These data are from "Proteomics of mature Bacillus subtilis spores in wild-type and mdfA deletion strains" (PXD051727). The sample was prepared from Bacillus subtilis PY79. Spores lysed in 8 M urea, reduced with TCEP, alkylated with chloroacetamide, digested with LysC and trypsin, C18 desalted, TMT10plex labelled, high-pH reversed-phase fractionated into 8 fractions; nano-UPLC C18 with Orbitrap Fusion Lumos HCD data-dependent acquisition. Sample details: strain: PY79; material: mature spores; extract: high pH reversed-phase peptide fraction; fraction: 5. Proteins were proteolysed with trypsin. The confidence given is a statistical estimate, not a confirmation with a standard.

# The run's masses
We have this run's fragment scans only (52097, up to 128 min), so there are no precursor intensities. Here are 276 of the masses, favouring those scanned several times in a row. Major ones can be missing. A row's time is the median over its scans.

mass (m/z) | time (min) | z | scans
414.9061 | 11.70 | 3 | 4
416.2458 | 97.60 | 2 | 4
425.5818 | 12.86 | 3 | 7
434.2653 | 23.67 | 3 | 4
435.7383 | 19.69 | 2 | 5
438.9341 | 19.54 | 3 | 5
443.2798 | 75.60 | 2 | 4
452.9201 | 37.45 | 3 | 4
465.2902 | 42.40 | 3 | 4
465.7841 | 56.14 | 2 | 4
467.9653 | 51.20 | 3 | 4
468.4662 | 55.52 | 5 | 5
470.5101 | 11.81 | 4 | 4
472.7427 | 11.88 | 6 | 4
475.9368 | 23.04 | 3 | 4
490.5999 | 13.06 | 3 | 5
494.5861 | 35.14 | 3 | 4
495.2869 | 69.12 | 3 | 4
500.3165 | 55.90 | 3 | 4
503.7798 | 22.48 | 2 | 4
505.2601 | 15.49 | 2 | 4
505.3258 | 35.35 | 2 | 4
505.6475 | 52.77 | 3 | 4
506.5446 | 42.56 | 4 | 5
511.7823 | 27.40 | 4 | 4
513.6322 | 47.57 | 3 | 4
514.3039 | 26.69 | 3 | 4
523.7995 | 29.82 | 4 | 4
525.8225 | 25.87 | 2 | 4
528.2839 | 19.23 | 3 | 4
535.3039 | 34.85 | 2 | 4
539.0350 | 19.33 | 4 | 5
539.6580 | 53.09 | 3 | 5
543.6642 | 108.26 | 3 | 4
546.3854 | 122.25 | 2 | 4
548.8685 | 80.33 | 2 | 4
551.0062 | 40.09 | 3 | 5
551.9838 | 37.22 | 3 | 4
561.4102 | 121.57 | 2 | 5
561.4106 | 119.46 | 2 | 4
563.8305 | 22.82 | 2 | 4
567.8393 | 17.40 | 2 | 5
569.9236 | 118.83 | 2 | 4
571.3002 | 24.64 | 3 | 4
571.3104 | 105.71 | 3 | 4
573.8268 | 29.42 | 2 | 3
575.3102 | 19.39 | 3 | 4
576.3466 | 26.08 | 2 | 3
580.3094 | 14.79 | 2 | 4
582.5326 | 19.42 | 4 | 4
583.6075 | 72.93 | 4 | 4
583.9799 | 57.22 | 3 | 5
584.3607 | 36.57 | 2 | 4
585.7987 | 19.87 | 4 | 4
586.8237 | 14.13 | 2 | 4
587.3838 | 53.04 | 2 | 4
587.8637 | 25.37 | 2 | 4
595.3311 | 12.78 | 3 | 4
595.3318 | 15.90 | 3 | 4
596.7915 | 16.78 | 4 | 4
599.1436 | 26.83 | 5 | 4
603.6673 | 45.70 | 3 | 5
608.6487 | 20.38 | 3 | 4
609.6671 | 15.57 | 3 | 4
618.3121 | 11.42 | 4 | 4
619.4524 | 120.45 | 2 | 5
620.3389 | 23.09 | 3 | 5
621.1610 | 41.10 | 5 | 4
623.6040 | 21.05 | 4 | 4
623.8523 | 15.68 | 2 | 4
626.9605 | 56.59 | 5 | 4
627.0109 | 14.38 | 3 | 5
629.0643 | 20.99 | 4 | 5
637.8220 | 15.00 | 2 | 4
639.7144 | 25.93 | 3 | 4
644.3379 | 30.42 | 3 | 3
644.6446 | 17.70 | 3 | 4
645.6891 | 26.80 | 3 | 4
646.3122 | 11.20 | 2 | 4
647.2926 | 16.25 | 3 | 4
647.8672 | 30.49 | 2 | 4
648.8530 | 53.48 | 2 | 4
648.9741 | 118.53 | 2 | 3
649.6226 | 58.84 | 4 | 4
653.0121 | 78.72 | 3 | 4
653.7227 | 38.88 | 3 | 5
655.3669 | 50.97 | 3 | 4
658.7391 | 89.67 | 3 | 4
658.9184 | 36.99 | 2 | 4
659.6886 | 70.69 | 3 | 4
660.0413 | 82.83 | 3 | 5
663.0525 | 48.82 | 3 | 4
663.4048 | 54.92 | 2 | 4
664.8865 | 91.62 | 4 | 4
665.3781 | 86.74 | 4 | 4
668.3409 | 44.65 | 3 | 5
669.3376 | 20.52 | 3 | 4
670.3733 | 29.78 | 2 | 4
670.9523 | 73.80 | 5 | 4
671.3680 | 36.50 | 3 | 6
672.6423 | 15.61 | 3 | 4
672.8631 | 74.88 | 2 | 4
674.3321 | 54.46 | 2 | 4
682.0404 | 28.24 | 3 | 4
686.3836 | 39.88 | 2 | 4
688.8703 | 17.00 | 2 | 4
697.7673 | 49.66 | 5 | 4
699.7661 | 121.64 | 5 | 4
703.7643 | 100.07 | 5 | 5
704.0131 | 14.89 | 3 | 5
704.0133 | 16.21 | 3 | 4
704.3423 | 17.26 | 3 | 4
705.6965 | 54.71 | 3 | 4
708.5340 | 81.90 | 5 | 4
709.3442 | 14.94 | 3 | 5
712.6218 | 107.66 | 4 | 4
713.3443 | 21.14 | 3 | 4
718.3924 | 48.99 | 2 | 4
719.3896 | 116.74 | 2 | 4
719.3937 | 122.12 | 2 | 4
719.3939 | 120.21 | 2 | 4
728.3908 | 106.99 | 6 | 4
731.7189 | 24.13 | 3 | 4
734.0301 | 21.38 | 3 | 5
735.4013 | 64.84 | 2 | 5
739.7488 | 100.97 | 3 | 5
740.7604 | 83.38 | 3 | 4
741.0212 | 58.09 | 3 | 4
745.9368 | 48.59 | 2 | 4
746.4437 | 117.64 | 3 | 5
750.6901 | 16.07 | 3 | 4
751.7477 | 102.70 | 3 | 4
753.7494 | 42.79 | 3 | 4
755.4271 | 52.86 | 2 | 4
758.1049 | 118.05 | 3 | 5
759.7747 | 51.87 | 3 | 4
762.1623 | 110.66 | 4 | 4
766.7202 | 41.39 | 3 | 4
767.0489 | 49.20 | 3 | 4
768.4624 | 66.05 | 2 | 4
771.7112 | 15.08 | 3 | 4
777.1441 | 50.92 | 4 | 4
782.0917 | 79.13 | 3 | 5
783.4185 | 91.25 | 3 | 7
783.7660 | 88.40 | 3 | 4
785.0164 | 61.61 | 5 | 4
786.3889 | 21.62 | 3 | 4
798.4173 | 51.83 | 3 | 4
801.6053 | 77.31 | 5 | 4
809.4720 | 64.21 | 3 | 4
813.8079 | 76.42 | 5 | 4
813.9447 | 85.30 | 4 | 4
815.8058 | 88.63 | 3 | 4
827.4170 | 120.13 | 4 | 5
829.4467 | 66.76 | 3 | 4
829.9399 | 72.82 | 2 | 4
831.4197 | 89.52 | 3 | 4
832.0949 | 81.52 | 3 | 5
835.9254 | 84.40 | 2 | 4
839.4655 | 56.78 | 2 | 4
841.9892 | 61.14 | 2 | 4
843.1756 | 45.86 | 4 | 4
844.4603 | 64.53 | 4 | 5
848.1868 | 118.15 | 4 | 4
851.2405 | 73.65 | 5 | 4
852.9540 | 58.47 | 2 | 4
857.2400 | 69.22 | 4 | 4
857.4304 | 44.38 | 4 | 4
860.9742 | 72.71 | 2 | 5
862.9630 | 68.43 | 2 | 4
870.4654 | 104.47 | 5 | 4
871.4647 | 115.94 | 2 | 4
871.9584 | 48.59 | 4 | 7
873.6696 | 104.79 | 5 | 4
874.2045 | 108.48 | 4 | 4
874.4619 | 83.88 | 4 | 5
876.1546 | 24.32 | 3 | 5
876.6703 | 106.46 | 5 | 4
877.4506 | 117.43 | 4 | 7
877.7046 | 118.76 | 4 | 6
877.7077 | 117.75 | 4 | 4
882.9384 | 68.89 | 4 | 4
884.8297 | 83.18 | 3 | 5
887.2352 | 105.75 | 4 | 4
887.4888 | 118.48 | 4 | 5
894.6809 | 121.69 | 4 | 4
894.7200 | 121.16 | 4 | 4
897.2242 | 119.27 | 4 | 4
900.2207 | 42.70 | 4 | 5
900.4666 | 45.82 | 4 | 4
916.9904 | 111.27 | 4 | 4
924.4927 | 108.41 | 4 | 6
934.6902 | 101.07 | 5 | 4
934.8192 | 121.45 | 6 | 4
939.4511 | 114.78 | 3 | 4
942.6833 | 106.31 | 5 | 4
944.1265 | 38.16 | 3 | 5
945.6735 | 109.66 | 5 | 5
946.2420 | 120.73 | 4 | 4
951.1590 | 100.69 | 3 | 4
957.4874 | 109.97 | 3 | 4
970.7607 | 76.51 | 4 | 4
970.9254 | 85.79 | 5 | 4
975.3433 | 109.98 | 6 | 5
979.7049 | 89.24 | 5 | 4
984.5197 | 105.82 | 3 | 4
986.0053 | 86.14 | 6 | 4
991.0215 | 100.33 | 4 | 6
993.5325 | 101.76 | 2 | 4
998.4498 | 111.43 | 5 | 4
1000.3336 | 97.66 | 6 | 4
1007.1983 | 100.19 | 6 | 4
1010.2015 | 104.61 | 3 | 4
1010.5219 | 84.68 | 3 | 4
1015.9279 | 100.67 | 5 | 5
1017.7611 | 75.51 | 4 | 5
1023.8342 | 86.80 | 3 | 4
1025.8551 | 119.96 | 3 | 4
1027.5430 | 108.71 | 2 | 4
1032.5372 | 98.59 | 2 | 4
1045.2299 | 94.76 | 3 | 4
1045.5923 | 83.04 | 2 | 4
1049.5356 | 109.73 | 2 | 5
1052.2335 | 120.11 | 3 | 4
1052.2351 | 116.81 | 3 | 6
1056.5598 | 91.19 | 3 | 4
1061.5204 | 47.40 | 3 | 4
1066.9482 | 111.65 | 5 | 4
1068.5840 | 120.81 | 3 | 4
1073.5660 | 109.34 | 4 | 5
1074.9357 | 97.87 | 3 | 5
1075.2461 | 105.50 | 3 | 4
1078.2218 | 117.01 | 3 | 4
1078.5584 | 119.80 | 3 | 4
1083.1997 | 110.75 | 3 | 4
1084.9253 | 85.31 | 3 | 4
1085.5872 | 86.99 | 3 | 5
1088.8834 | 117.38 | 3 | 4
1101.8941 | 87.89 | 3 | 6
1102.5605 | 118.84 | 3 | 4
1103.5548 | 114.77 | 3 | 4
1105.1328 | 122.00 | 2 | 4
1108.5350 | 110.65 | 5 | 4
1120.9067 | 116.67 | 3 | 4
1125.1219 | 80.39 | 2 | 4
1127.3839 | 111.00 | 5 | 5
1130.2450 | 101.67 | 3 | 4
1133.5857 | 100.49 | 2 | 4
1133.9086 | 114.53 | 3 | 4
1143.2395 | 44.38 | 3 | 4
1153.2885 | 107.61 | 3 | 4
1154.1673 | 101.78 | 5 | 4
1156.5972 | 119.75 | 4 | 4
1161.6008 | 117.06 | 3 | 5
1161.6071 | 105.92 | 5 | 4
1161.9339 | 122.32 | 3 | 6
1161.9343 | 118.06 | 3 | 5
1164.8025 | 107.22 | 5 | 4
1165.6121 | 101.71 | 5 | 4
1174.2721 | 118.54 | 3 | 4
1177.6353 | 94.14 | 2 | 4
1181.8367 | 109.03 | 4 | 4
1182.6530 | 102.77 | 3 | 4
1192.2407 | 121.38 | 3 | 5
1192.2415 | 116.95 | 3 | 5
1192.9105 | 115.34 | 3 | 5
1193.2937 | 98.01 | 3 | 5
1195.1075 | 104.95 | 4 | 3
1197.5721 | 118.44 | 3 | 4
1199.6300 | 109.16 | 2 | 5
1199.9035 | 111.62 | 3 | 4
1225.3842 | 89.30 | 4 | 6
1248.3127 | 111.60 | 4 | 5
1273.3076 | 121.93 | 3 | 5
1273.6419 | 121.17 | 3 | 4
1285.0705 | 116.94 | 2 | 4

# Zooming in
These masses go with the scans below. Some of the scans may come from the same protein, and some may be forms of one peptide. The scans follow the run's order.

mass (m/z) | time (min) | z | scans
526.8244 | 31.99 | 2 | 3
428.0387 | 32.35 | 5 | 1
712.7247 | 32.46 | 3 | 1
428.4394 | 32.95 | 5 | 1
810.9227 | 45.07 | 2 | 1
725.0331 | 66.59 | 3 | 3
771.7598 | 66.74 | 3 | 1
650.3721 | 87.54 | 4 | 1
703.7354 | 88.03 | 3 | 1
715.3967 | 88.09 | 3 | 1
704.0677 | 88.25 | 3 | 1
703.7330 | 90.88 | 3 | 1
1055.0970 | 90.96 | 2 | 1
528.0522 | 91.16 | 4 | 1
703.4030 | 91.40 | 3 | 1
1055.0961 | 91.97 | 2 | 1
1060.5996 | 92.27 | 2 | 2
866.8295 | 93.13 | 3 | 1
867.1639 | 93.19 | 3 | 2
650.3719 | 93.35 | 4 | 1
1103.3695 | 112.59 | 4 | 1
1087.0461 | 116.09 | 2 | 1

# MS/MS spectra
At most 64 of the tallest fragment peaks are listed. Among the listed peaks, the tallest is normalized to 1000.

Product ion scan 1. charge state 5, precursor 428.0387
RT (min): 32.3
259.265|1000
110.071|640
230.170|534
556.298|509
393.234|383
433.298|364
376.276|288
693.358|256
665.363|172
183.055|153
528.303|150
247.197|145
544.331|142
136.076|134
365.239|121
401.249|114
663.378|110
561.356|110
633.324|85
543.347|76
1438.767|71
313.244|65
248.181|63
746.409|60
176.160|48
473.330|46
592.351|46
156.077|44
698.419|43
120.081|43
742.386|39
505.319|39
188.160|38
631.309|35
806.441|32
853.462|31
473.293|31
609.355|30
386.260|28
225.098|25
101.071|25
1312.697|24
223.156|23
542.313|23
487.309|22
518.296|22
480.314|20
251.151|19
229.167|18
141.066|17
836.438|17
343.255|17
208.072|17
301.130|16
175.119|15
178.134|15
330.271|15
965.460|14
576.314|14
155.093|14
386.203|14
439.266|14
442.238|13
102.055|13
Leading candidate: (tmt)-YYHLC(cam)K(tmt)N(deam)HQGK(tmt)
Probability correct: 90%
Peaks accounted for:
101.071	imm. Q
110.071	imm. H
136.076	imm. Y
223.156	internal-HL-CO
230.170	intact tag
251.151	internal-HL
301.130	internal-YH
365.239	a1
376.276	y1
393.234	b1
433.298	y2
473.293	internal-K(tmt)N(deam)
518.296	internal-C(cam)K(tmt)
528.303	a2
543.347	y3-H2O
544.331	y3-NH3
556.298	b2
561.356	y3
633.324	internal-C(cam)K(tmt)N(deam)
665.363	a3
693.358	b3
698.419	y4
746.409	internal-LC(cam)K(tmt)N(deam)
806.441	b4
1438.767	b7

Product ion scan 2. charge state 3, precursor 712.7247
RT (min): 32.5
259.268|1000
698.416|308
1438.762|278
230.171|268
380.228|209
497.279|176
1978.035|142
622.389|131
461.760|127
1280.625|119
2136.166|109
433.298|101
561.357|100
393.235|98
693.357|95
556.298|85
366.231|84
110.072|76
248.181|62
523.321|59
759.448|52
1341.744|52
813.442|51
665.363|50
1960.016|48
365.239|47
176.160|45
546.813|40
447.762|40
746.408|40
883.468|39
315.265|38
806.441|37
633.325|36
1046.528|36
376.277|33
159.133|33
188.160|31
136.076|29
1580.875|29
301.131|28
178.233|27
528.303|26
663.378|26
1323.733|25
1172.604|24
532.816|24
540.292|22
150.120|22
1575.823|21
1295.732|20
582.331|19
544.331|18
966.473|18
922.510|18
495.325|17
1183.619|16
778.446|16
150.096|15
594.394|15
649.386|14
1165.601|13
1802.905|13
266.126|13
Same neutral mass as scan 1, at another charge and at about the same time. Recurring here: that scan's b2, b3, b4, b7, y1, y2, y3 and y4.
Leading candidate: (tmt)-YYHLC(cam)K(tmt)N(deam)HQGK(tmt)
Probability correct: 99%
Peaks accounted for:
110.072	imm. H
136.076	imm. Y
230.171	intact tag
365.239	a1
376.277	y1
393.235	b1
433.298	y2
528.303	a2
544.331	y3-NH3
556.298	b2
561.357	y3
633.325	internal-C(cam)K(tmt)N(deam)
665.363	a3
693.357	b3
698.416	y4
746.408	internal-LC(cam)K(tmt)N(deam)
778.446	a4
806.441	b4
813.442	y5
966.473	b5
1295.732	a6
1323.733	b6
1438.762	b7
1575.823	b8
1580.875	y9
2136.166	prec

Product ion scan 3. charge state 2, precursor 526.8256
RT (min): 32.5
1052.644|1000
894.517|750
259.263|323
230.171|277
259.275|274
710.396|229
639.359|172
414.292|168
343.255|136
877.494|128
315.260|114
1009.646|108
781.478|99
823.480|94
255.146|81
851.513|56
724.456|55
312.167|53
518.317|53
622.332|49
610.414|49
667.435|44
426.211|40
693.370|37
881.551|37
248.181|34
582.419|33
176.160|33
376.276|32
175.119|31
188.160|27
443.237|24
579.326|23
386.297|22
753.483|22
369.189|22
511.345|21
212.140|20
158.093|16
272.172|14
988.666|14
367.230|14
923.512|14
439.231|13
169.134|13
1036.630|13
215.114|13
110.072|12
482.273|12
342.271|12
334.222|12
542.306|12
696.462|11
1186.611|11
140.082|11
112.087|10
Leading candidate: (tmt)-IAPVGGGPR
Probability correct: 99%
Peaks accounted for:
112.087	imm. R-NH3
158.093	y1-NH3
175.119	y1
230.171	intact tag
255.146	y2-NH3
272.172	y2
312.167	y3-NH3
315.260	a1
343.255	b1
369.189	y4-NH3
386.297	a2
414.292	b2
426.211	y5-NH3
443.237	y5
511.345	b3
518.317	prec-NH3++
542.306	y6
582.419	a4
610.414	b4
622.332	y7-NH3
639.359	y7
667.435	b5
693.370	y8-NH3
696.462	a6
710.396	y8
724.456	b6
753.483	a7
781.478	b7
1052.644	prec

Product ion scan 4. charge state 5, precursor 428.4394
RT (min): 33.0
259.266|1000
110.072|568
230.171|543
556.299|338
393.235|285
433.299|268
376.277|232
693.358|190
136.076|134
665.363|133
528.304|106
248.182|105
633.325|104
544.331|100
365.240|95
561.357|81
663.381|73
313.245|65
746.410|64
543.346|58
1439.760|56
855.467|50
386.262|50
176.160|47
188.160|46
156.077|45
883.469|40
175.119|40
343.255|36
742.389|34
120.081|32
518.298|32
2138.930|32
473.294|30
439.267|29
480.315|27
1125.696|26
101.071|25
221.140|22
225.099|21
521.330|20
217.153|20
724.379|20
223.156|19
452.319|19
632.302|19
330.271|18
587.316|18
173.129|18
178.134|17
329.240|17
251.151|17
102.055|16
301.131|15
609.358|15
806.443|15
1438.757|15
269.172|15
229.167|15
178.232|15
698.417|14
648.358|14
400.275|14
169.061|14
Leading candidate: (tmt)-YYHLC(cam)K(tmt)N(deam)HQGK(tmt) picked at isotope +2
Probability correct: 90%
Peaks accounted for:
101.071	imm. Q
110.072	imm. H
136.076	imm. Y
217.153	y2++
223.156	internal-HL-CO
230.171	intact tag
251.151	internal-HL
301.131	internal-YH
365.240	a1
376.277	y1
393.235	b1
433.299	y2
473.294	internal-K(tmt)N(deam)
518.298	internal-C(cam)K(tmt)
528.304	a2
543.346	y3-H2O
544.331	y3-NH3
556.299	b2
561.357	y3
633.325	internal-C(cam)K(tmt)N(deam)
665.363	a3
693.358	b3
698.417	y4
746.410	internal-LC(cam)K(tmt)N(deam)
806.443	b4
1438.757	b7
1439.760	b7 13C

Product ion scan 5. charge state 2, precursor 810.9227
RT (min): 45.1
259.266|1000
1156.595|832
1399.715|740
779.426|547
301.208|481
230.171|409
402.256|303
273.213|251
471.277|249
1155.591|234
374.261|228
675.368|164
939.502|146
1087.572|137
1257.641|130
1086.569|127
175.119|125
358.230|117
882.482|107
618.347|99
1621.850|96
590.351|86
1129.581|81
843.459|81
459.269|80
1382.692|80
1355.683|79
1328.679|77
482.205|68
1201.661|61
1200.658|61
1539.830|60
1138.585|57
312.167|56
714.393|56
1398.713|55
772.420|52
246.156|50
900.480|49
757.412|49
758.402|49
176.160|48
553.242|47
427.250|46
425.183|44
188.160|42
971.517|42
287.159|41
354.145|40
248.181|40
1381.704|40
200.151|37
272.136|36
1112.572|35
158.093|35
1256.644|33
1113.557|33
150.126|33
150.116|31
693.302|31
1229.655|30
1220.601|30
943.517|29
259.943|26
Leading candidate: unidentified

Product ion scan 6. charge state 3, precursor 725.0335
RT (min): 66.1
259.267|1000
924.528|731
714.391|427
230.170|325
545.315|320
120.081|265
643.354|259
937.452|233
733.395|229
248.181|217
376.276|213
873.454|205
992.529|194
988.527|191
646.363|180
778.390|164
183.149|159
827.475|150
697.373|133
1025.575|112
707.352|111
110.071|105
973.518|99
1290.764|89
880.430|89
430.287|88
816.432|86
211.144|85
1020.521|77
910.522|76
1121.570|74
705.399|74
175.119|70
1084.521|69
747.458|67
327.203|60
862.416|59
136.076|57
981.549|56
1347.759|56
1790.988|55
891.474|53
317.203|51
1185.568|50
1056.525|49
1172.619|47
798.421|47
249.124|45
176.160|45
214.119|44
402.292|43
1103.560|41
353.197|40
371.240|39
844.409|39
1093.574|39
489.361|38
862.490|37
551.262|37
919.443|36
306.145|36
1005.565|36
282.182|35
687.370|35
Leading candidate: (tmt)-SIDTSM(ox)GFTPLAGVAM(ox)GTR
Probability correct: 99%
Peaks accounted for:
120.081	imm. F
175.119	y1
230.170	intact tag
282.182	internal-PLA
306.145	internal-GFT
317.203	b1
402.292	a2
430.287	b2
545.315	b3
551.262	y5
643.354	y7-CH4SO
646.363	b4
705.399	a5
707.352	y7
714.391	y8-CH4SO
733.395	b5
778.390	y8
816.432	b6-CH4SO
827.475	y9-CH4SO
862.416	b6-H2O
873.454	b7-CH4SO
880.430	b6
891.474	y9
919.443	b7-H2O
924.528	y10-CH4SO
937.452	b7
988.527	y10
1020.521	b8-CH4SO
1025.575	y11-CH4SO
1056.525	a8
1084.521	b8
1121.570	b9-CH4SO
1185.568	b9

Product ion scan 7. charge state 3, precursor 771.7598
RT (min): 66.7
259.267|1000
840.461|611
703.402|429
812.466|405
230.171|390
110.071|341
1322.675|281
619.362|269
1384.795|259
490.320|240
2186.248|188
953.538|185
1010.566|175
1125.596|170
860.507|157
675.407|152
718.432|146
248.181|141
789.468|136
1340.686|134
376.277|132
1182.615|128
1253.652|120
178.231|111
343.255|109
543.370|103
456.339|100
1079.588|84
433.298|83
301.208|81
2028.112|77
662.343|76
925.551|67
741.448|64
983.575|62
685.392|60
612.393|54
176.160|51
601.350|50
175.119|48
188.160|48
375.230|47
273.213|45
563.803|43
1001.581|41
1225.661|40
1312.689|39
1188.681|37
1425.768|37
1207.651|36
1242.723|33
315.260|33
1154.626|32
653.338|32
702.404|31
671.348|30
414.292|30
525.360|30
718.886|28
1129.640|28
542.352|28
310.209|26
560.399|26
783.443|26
Leading candidate: (tmt)-LISC(cam)HLGN(deam)GASIAAVEGGK(tmt)
Probability correct: 99%
Peaks accounted for:
110.071	imm. H
230.171	intact tag
315.260	a1
343.255	b1
376.277	y1
433.298	y2
456.339	b2
490.320	y3
525.360	b3-H2O
543.370	b3
601.350	y4-H2O
619.362	y4
675.407	a4
685.392	b4-H2O
703.402	b4
718.432	y5
789.468	y6
812.466	a5
840.461	b5
860.507	y7
925.551	a6
953.538	b6
1010.566	b7
1125.596	b8
1154.626	a9
1182.615	b9
1188.681	y11
1225.661	a10
1253.652	b10
1312.689	a11
1322.675	b11-H2O
1340.686	b11

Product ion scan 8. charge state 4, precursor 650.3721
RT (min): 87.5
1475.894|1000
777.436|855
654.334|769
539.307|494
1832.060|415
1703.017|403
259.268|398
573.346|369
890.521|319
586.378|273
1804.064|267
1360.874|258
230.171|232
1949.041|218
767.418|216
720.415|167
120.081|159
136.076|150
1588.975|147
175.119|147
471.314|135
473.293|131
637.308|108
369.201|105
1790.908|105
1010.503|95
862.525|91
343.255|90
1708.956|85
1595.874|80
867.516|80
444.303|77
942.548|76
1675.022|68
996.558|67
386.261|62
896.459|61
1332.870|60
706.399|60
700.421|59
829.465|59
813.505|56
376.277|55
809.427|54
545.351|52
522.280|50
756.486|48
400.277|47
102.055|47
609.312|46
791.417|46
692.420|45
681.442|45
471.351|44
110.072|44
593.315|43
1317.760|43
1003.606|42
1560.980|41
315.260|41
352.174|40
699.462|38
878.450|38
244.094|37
Leading candidate: (tmt)-LTEFGIIK(tmt)DLNEIDGIGHR
Probability correct: 99%
Peaks accounted for:
102.055	imm. E
110.072	imm. H
120.081	imm. F
175.119	y1
230.171	intact tag
244.094	internal-NE
315.260	a1
343.255	b1
352.174	y3-NH3
369.201	y3
444.303	b2
471.351	internal-IK(tmt)
473.293	internal-K(tmt)D
522.280	y5-NH3
539.307	y5
545.351	a3
573.346	b3
586.378	internal-IK(tmt)D
637.308	y6-NH3
654.334	y6
692.420	a4
699.462	internal-IIK(tmt)D
700.421	internal-K(tmt)DLN
720.415	b4
767.418	y7
777.436	b5
862.525	a6
878.450	y8-H2O
890.521	b6
896.459	y8
1003.606	b7
1010.503	y9
1332.870	a8
1360.874	b8
1475.894	b9
1560.980	a10
1588.975	b10
1595.874	y12
1675.022	a11
1703.017	b11
1708.956	y13
1804.064	a12
1832.060	b12

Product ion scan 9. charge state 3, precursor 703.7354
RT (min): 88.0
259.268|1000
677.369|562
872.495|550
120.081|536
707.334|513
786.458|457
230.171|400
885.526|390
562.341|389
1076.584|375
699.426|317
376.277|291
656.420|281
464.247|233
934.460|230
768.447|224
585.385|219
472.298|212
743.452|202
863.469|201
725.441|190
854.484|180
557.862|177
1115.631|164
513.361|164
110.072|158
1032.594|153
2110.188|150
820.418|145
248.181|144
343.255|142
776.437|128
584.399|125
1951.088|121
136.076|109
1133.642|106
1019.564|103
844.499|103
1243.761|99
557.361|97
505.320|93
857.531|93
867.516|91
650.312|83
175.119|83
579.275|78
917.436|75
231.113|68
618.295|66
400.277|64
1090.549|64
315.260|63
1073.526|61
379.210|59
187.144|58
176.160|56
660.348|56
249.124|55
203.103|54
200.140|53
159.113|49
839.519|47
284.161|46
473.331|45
Leading candidate: (tmt)-IGIADSVFTISVN(deam)GEK(tmt)
Probability correct: 99%
Peaks accounted for:
120.081	imm. F
230.171	intact tag
315.260	a1
343.255	b1
376.277	y1
400.277	b2
505.320	y2
513.361	b3
562.341	y3
584.399	b4
660.348	y4-NH3
677.369	y4
699.426	b5
768.447	b6-H2O
776.437	y5
786.458	b6
857.531	a7
863.469	y6
867.516	b7-H2O
885.526	b7
1032.594	b8
1115.631	b9-H2O
1133.642	b9

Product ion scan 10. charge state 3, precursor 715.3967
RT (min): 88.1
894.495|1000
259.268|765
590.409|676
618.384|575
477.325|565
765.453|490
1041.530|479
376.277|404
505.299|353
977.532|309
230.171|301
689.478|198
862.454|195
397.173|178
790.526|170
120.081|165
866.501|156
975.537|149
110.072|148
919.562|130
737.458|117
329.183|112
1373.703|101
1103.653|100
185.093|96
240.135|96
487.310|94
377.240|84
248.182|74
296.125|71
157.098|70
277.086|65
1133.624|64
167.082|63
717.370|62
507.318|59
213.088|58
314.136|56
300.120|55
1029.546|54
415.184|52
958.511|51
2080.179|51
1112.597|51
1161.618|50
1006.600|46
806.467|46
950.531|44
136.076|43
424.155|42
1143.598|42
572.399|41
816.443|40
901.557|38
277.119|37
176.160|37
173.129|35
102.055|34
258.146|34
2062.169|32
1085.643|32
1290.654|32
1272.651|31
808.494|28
Leading candidate: (tmt)-FQLFEM(ox)PSETVLTK(tmt)
Probability correct: 99%
Peaks accounted for:
102.055	imm. E
120.081	imm. F
157.098	internal-PS-CO
167.082	internal-PS-H2O
185.093	internal-PS
230.171	intact tag
277.086	internal-EM(ox)
277.119	internal-FE
296.125	internal-PSE-H2O
314.136	internal-PSE
376.277	y1
377.240	b1
415.184	internal-PSET
424.155	internal-FEM(ox)
477.325	y2
505.299	b2
572.399	y3-H2O
590.409	y3
618.384	b3
689.478	y4
737.458	a4
765.453	b4
790.526	y5
866.501	a5
894.495	b5
901.557	y6-H2O
919.562	y6
977.532	b6-CH4SO
1006.600	y7
1041.530	b6
1085.643	y8-H2O
1103.653	y8
1161.618	b8-CH4SO
1290.654	b9-CH4SO

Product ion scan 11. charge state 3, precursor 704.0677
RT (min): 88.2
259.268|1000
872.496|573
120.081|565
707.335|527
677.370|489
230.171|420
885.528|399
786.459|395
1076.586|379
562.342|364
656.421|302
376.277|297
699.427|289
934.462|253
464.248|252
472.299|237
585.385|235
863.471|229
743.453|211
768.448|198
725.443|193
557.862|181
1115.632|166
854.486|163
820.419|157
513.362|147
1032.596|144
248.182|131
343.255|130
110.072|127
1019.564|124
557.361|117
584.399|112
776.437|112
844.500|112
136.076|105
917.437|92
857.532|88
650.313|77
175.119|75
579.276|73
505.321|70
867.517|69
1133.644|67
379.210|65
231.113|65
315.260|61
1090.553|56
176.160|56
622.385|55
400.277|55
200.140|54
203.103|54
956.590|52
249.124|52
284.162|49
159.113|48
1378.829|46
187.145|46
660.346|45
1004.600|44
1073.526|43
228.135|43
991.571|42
Leading candidate: (tmt)-IGIADSVFTISVN(deam)GEK(tmt) picked at isotope +1
Probability correct: 90%
Peaks accounted for:
120.081	imm. F
230.171	intact tag
315.260	a1
343.255	b1
376.277	y1
400.277	b2
505.321	y2
513.362	b3
562.342	y3
584.399	b4
660.346	y4-NH3
677.370	y4
699.427	b5
768.448	b6-H2O
776.437	y5
786.459	b6
857.532	a7
863.471	y6
867.517	b7-H2O
885.528	b7
1004.600	a8
1032.596	b8
1115.632	b9-H2O
1133.644	b9

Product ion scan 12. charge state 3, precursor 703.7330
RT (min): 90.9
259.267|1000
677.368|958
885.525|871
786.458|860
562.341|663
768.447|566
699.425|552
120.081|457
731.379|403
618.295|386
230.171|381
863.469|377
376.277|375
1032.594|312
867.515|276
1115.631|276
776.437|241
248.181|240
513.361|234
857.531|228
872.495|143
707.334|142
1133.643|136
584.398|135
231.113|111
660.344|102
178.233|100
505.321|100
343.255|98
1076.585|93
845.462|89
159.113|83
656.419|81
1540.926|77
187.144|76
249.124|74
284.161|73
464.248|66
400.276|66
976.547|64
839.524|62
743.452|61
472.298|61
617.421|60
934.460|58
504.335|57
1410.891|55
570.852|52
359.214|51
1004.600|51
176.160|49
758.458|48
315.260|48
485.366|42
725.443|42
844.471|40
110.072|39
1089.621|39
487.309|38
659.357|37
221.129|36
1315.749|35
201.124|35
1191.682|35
Same precursor as scan 9, but 3 min later. Shared peaks include that scan's b8, b9, y1, y2, y3, y4, y5 and y6.
Leading candidate: (tmt)-IGIADSVFTISVN(deam)GEK(tmt)
Probability correct: 99%
Peaks accounted for:
120.081	imm. F
201.124	internal-IS
221.129	internal-FT-CO
230.171	intact tag
231.113	internal-FT-H2O
249.124	internal-FT
315.260	a1
343.255	b1
376.277	y1
400.276	b2
485.366	a3
487.309	y2-H2O
505.321	y2
513.361	b3
562.341	y3
584.398	b4
659.357	y4-H2O
660.344	y4-NH3
677.368	y4
699.425	b5
758.458	a6
768.447	b6-H2O
776.437	y5
786.458	b6
845.462	y6-H2O
857.531	a7
863.469	y6
867.515	b7-H2O
885.525	b7
976.547	y7
1004.600	a8
1032.594	b8
1115.631	b9-H2O
1133.643	b9
1315.749	b11-H2O

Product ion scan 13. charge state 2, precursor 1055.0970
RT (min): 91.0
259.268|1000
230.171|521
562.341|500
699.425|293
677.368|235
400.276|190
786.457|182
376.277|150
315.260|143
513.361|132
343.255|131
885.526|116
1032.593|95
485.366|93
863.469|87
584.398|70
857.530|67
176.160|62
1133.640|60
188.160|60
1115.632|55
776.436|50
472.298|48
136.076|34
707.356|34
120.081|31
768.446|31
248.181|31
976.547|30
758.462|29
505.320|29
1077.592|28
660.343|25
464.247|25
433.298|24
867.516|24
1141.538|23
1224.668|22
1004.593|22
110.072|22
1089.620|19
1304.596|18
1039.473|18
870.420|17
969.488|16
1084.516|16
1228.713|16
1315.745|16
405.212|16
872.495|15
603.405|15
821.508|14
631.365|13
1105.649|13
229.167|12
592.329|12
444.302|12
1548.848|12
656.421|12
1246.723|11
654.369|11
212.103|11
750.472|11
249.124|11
Same neutral mass as scan 12, in a different charge state and at about the same time. Shared peaks include that scan's b9, y1, y2, y3, y4, y5, y6 and y7.
Leading candidate: (tmt)-IGIADSVFTISVN(deam)GEK(tmt)
Probability correct: 99%
Peaks accounted for:
120.081	imm. F
230.171	intact tag
249.124	internal-FT
315.260	a1
343.255	b1
376.277	y1
400.276	b2
485.366	a3
505.320	y2
513.361	b3
562.341	y3
584.398	b4
660.343	y4-NH3
677.368	y4
699.425	b5
758.462	a6
768.446	b6-H2O
776.436	y5
786.457	b6
857.530	a7
863.469	y6
867.516	b7-H2O
885.526	b7
976.547	y7
1004.593	a8
1032.593	b8
1077.592	y8
1105.649	a9
1115.632	b9-H2O
1133.640	b9
1224.668	y9
1228.713	b10-H2O
1246.723	b10
1315.745	b11-H2O

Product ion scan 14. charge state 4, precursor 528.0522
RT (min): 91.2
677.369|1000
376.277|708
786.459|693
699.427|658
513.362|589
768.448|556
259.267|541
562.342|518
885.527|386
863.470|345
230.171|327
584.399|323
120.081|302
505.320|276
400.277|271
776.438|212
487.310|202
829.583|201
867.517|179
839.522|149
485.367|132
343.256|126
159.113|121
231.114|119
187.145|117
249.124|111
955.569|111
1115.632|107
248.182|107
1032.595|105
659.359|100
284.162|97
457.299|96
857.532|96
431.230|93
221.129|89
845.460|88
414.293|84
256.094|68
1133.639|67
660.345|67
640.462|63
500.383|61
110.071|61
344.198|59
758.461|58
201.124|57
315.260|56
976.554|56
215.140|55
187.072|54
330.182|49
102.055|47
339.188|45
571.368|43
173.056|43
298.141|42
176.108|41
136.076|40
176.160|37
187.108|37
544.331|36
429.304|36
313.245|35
Same neutral mass as scan 13, in a different charge state and at about the same time. The peaks in common include that scan's b9, y1, y2, y3, y4, y5, y6 and y7.
Leading candidate: (tmt)-IGIADSVFTISVN(deam)GEK(tmt)
Probability correct: 99%
Peaks accounted for:
102.055	imm. E
120.081	imm. F
159.113	internal-SV-CO
173.056	internal-N(deam)G
187.072	internal-AD
187.108	internal-SV
187.145	internal-TI-CO
201.124	internal-IS
215.140	internal-TI
221.129	internal-FT-CO
230.171	intact tag
231.114	internal-FT-H2O
249.124	internal-FT
315.260	a1
330.182	y4-H2O++
339.188	y4++
343.256	b1
376.277	y1
400.277	b2
485.367	a3
487.310	y2-H2O
505.320	y2
513.362	b3
544.331	y3-H2O
562.342	y3
584.399	b4
659.359	y4-H2O
660.345	y4-NH3
677.369	y4
699.427	b5
758.461	a6
768.448	b6-H2O
776.438	y5
786.459	b6
845.460	y6-H2O
857.532	a7
863.470	y6
867.517	b7-H2O
885.527	b7
976.554	y7
1032.595	b8
1115.632	b9-H2O
1133.639	b9

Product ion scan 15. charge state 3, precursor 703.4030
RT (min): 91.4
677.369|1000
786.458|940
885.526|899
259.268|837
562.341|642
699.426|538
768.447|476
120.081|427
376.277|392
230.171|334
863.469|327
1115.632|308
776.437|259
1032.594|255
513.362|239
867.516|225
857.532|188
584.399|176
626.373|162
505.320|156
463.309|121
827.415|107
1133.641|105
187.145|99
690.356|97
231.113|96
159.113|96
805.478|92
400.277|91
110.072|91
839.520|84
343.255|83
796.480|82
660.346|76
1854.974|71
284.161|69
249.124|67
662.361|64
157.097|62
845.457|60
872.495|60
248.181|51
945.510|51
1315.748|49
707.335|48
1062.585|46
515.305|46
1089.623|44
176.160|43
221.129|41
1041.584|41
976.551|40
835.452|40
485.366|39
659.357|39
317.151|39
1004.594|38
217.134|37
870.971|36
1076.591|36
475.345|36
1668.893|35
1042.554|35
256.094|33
Against scan 12, this peptide measures about 0.99 Da lighter. Shared peaks include scan 12's b5, b6, b7, b8, b9, y1, y2 and y3.
Leading candidate: (tmt)-IGIADSVFTISVNGEK(tmt)
Probability correct: 99%
Peaks accounted for:
120.081	imm. F
221.129	internal-FT-CO
230.171	intact tag
231.113	internal-FT-H2O
249.124	internal-FT
343.255	b1
376.277	y1
400.277	b2
485.366	a3
505.320	y2
513.362	b3
562.341	y3
584.399	b4
659.357	y4-NH3
699.426	b5
768.447	b6-H2O
786.458	b6
845.457	y6-NH3
857.532	a7
867.516	b7-H2O
885.526	b7
1004.594	a8
1032.594	b8
1115.632	b9-H2O
1133.641	b9
1315.748	b11-H2O

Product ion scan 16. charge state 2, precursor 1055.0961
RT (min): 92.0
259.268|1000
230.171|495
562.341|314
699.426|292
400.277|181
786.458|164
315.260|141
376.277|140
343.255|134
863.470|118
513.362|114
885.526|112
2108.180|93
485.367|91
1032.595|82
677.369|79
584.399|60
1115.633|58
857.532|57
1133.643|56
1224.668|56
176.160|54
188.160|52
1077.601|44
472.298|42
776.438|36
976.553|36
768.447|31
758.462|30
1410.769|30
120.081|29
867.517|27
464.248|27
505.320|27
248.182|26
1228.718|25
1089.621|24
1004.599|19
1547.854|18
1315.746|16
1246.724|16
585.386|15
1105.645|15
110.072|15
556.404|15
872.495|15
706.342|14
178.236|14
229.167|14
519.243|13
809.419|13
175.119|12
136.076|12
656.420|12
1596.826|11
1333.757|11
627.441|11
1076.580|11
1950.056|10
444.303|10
Same neutral mass as scan 12, in a different charge state. Recurring here: scan 12's b9, y1, y2, y3, y4, y5, y6 and y7.
Leading candidate: (tmt)-IGIADSVFTISVN(deam)GEK(tmt)
Probability correct: 99%
Peaks accounted for:
120.081	imm. F
230.171	intact tag
315.260	a1
343.255	b1
376.277	y1
400.277	b2
485.367	a3
505.320	y2
513.362	b3
556.404	a4
562.341	y3
584.399	b4
677.369	y4
699.426	b5
758.462	a6
768.447	b6-H2O
776.438	y5
786.458	b6
857.532	a7
863.470	y6
867.517	b7-H2O
885.526	b7
976.553	y7
1004.599	a8
1032.595	b8
1077.601	y8
1105.645	a9
1115.633	b9-H2O
1133.643	b9
1224.668	y9
1228.718	b10-H2O
1246.724	b10
1315.746	b11-H2O
1333.757	b11
1410.769	y11
1547.854	b13
1596.826	y13

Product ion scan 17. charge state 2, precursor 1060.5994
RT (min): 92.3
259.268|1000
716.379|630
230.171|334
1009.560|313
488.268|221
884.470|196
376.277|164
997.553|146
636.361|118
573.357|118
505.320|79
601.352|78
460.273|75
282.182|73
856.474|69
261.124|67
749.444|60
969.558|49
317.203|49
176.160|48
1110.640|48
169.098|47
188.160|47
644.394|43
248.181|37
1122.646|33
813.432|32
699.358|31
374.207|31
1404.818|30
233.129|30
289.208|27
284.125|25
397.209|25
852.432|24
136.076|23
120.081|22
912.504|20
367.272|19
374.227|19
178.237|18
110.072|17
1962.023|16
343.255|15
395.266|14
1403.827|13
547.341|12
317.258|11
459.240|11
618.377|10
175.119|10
Leading candidate: (tmt)-SGNIDPALIPYIMEK(tmt) picked at isotope +1
Probability correct: 99%
Peaks accounted for:
136.076	imm. Y
169.098	internal-PA
230.171	intact tag
233.129	internal-PY-CO
261.124	internal-PY
282.182	internal-PAL
284.125	internal-DPA
289.208	a1
317.203	b1
374.207	internal-IPY
374.227	b2
376.277	y1
395.266	internal-PALI
397.209	internal-IDPA
460.273	a3
488.268	b3
505.320	y2
573.357	a4
601.352	b4
636.361	y3
699.358	b5-NH3
716.379	b5
749.444	y4
813.432	b6
856.474	a7
884.470	b7
912.504	y5
969.558	a8
997.553	b8
1009.560	y6
1110.640	b9
1122.646	y7
1403.827	y10
1404.818	y10 13C

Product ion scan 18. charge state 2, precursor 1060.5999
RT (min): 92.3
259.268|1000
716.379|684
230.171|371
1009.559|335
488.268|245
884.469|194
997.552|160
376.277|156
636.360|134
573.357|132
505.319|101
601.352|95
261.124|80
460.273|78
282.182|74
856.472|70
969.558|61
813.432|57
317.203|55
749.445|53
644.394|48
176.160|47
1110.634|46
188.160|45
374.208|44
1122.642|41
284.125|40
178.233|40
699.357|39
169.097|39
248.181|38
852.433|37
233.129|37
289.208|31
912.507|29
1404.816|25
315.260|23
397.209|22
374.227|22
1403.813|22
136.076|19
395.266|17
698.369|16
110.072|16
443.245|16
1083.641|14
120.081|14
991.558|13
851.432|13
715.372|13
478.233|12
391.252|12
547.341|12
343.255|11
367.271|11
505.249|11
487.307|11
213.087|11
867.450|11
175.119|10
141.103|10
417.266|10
Leading candidate: (tmt)-SGNIDPALIPYIMEK(tmt) picked at isotope +1
Probability correct: 99%
Peaks accounted for:
136.076	imm. Y
141.103	internal-PA-CO
169.097	internal-PA
213.087	internal-DP
230.171	intact tag
233.129	internal-PY-CO
261.124	internal-PY
282.182	internal-PAL
284.125	internal-DPA
289.208	a1
317.203	b1
374.208	internal-IPY
374.227	b2
376.277	y1
395.266	internal-PALI
397.209	internal-IDPA
460.273	a3
487.307	y2-H2O
488.268	b3
505.249	internal-PYIM
505.319	y2
573.357	a4
601.352	b4
636.360	y3
698.369	b5-H2O
699.357	b5-NH3
716.379	b5
749.445	y4
813.432	b6
856.472	a7
867.450	b7-NH3
884.469	b7
912.507	y5
969.558	a8
991.558	y6-H2O
997.552	b8
1009.559	y6
1110.634	b9
1122.642	y7
1403.813	y10
1404.816	y10 13C

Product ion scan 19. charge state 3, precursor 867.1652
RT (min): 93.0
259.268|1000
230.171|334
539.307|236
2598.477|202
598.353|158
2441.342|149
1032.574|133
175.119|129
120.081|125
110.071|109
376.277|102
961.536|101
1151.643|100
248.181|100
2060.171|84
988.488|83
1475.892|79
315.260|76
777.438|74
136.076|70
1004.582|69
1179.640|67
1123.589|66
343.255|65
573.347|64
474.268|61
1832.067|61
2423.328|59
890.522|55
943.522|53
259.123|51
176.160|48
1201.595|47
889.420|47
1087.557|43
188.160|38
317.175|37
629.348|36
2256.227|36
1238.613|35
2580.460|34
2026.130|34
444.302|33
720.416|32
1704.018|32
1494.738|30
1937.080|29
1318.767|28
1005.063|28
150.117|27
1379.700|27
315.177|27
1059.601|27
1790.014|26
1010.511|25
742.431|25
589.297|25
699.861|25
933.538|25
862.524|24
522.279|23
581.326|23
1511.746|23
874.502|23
Leading candidate: (tmt)-LTEFGIIK(tmt)DLNEIDGIGHR picked at isotope +1
Probability correct: 99%
Peaks accounted for:
110.071	imm. H
120.081	imm. F
175.119	y1
230.171	intact tag
315.260	a1
343.255	b1
444.302	b2
522.279	y5-NH3
539.307	y5
573.347	b3
720.416	b4
777.438	b5
862.524	a6
890.522	b6
1005.063	y16-NH3++
1010.511	y9
1123.589	y10
1238.613	y11
1475.892	b9
1832.067	b12
2026.130	y16
2060.171	b14
2256.227	y18
2598.477	prec

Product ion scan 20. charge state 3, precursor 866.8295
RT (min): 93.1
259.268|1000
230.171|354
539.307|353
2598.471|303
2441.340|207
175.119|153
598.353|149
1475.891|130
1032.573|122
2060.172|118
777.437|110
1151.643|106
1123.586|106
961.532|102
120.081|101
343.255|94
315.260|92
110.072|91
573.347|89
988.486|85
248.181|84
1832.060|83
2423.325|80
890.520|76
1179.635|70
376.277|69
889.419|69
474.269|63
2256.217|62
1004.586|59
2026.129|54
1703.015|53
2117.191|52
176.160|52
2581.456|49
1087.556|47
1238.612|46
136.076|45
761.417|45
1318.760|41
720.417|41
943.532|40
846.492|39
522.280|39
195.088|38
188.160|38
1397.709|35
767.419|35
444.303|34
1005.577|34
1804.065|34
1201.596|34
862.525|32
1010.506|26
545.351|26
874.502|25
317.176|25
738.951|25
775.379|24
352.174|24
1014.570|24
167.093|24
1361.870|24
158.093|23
Same neutral mass as scan 8, at another charge, but 6 min later. Shared peaks include that scan's b6, b9, b11, b12, y1, y5, y7 and y9.
Leading candidate: (tmt)-LTEFGIIK(tmt)DLNEIDGIGHR
Probability correct: 99%
Peaks accounted for:
110.072	imm. H
120.081	imm. F
158.093	y1-NH3
175.119	y1
230.171	intact tag
315.260	a1
343.255	b1
352.174	y3-NH3
444.303	b2
522.280	y5-NH3
539.307	y5
545.351	a3
573.347	b3
720.417	b4
767.419	y7
777.437	b5
862.525	a6
890.520	b6
1010.506	y9
1123.586	y10
1238.612	y11
1475.891	b9
1703.015	b11
1804.065	a12
1832.060	b12
2026.129	y16
2060.172	b14
2117.191	b15
2256.217	y18
2598.471	prec

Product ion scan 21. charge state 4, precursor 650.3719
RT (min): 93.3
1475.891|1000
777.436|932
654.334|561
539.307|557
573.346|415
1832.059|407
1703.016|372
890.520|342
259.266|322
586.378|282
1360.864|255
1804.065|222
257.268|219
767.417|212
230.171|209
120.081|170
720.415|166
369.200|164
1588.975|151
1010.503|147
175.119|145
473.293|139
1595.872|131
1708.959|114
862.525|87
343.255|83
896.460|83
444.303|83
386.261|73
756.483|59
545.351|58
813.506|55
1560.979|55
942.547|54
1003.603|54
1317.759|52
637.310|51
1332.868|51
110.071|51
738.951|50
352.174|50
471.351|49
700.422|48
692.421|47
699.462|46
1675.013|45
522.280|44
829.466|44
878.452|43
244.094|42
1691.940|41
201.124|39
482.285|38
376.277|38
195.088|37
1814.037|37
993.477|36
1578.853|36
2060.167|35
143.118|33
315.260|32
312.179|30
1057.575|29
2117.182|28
Same precursor as scan 8, but 6 min later. Shared peaks include that scan's y3, y5, y6, y7, y8, y9, y12 and y13.
Leading candidate: (tmt)-LTEFGIIK(tmt)DLNEIDGIGHR
Probability correct: 99%
Peaks accounted for:
110.071	imm. H
120.081	imm. F
175.119	y1
195.088	internal-GH
230.171	intact tag
244.094	internal-NE
312.179	y2
315.260	a1
343.255	b1
352.174	y3-NH3
369.200	y3
444.303	b2
471.351	internal-IK(tmt)
473.293	internal-K(tmt)D
482.285	y4
522.280	y5-NH3
539.307	y5
545.351	a3
573.346	b3
586.378	internal-IK(tmt)D
637.310	y6-NH3
654.334	y6
692.421	a4
699.462	internal-IIK(tmt)D
700.422	internal-K(tmt)DLN
720.415	b4
767.417	y7
777.436	b5
862.525	a6
878.452	y8-H2O
890.520	b6
896.460	y8
993.477	y9-NH3
1003.603	b7
1010.503	y9
1332.868	a8
1360.864	b8
1475.891	b9
1560.979	a10
1578.853	y12-NH3
1588.975	b10
1595.872	y12
1675.013	a11
1691.940	y13-NH3
1703.016	b11
1708.959	y13
1804.065	a12
1814.037	b12-H2O
1832.059	b12
2060.167	b14
2117.182	b15

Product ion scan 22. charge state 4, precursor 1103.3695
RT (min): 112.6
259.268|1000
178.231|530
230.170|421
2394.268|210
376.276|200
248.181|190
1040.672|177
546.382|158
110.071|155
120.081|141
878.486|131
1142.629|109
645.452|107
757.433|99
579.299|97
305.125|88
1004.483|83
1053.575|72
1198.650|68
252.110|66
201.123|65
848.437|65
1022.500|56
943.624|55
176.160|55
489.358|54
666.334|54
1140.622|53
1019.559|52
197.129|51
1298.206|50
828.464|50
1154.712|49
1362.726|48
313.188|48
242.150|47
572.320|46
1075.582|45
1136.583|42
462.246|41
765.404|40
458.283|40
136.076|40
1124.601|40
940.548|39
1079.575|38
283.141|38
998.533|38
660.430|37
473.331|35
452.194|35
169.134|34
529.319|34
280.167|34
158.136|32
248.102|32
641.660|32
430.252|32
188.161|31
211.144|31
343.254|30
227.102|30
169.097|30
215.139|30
Leading candidate: (tmt)-FSDSVLLTDETIK(tmt)EIEDISELAPLHNPANIVGIK(tmt) picked at isotope +2
Probability correct: 90%
Peaks accounted for:
110.071	imm. H
120.081	imm. F
230.170	intact tag
283.141	internal-NPA
376.276	y1
462.246	internal-PLHN
489.358	y2
546.382	y3
579.299	b3
645.452	y4
666.334	b4
765.404	b5
878.486	b6
943.624	y7
1040.672	y8
1154.712	y9
2394.268	b17

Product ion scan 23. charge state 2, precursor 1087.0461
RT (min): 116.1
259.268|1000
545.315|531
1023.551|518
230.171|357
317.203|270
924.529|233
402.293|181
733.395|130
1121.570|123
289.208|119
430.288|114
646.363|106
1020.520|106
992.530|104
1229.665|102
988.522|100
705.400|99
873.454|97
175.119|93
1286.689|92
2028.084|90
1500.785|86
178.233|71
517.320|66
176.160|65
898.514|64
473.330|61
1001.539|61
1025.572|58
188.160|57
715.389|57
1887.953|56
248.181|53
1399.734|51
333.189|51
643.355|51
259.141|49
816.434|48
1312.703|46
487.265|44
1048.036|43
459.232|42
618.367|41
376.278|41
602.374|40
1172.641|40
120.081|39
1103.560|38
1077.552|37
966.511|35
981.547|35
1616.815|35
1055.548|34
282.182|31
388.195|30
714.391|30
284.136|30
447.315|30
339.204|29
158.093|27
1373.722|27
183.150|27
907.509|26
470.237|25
Same neutral mass as scan 6, at another charge, but 50 min later. Shared peaks include that scan's b1, b2, b3, b4, b5, y1 and y10.
Leading candidate: (tmt)-SIDTSM(ox)GFTPLAGVAM(ox)GTR
Probability correct: 90%
Peaks accounted for:
120.081	imm. F
158.093	y1-NH3
175.119	y1
230.171	intact tag
259.141	y2-NH3
282.182	internal-PLA
289.208	a1
317.203	b1
333.189	y3
339.204	internal-PLAG
402.293	a2
430.288	b2
487.265	y5-CH4SO
517.320	a3
545.315	b3
618.367	a4
643.355	y7-CH4SO
646.363	b4
705.400	a5
714.391	y8-CH4SO
715.389	b5-H2O
733.395	b5
816.434	b6-CH4SO
873.454	b7-CH4SO
924.529	y10-CH4SO
988.522	y10
1020.520	b8-CH4SO
1025.572	y11-CH4SO
1121.570	b9-CH4SO
1172.641	y12-CH4SO
1229.665	y13-CH4SO

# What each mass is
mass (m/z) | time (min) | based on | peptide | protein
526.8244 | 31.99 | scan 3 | (tmt)-IAPVGGGPR | yodI
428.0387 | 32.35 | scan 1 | (tmt)-YYHLC(cam)K(tmt)N(deam)HQGK(tmt) | yodI
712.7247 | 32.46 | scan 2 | (tmt)-YYHLC(cam)K(tmt)N(deam)HQGK(tmt) | yodI
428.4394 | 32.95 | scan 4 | (tmt)-YYHLC(cam)K(tmt)N(deam)HQGK(tmt) picked at isotope +2 | yodI
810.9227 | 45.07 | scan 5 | unknown | -
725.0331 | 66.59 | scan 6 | (tmt)-SIDTSM(ox)GFTPLAGVAM(ox)GTR | ackA
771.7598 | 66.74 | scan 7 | (tmt)-LISC(cam)HLGN(deam)GASIAAVEGGK(tmt) | ackA
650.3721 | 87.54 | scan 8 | (tmt)-LTEFGIIK(tmt)DLNEIDGIGHR | ackA
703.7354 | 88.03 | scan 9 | (tmt)-IGIADSVFTISVN(deam)GEK(tmt) | ackA
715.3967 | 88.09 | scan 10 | (tmt)-FQLFEM(ox)PSETVLTK(tmt) | ackA
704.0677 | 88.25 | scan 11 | (tmt)-IGIADSVFTISVN(deam)GEK(tmt) picked at isotope +1 | ackA
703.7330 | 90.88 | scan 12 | (tmt)-IGIADSVFTISVN(deam)GEK(tmt) | ackA
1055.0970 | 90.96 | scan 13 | (tmt)-IGIADSVFTISVN(deam)GEK(tmt) | ackA
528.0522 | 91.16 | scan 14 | (tmt)-IGIADSVFTISVN(deam)GEK(tmt) | ackA
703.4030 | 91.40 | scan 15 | (tmt)-IGIADSVFTISVNGEK(tmt) | ackA
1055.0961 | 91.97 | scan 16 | (tmt)-IGIADSVFTISVN(deam)GEK(tmt) | ackA
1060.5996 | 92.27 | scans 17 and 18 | (tmt)-SGNIDPALIPYIMEK(tmt) picked at isotope +1 | ackA
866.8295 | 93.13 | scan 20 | (tmt)-LTEFGIIK(tmt)DLNEIDGIGHR | ackA
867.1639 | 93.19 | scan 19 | (tmt)-LTEFGIIK(tmt)DLNEIDGIGHR picked at isotope +1 | ackA
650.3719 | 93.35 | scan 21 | (tmt)-LTEFGIIK(tmt)DLNEIDGIGHR | ackA
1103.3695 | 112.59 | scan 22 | (tmt)-FSDSVLLTDETIK(tmt)EIEDISELAPLHNPANIVGIK(tmt) picked at isotope +2 | ackA
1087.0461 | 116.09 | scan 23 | (tmt)-SIDTSM(ox)GFTPLAGVAM(ox)GTR | ackA

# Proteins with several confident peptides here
- Scans 1, 2, 3 and 4: 2 peptides of Uncharacterized protein YodI (yodI, O34654). These scans cover residues 4-14 and 40-48 of its 83 residues.
- Scans 6, 7, 8, 9, 10, 11, 12, 13, 14, 15, 16, 17, 18, 19, 20, 21, 22 and 23: 7 peptides of Acetate kinase (ackA, P37877). These scans cover residues 16-29, 35-50, 71-89, 97-130 and 202-254 of its 395 residues.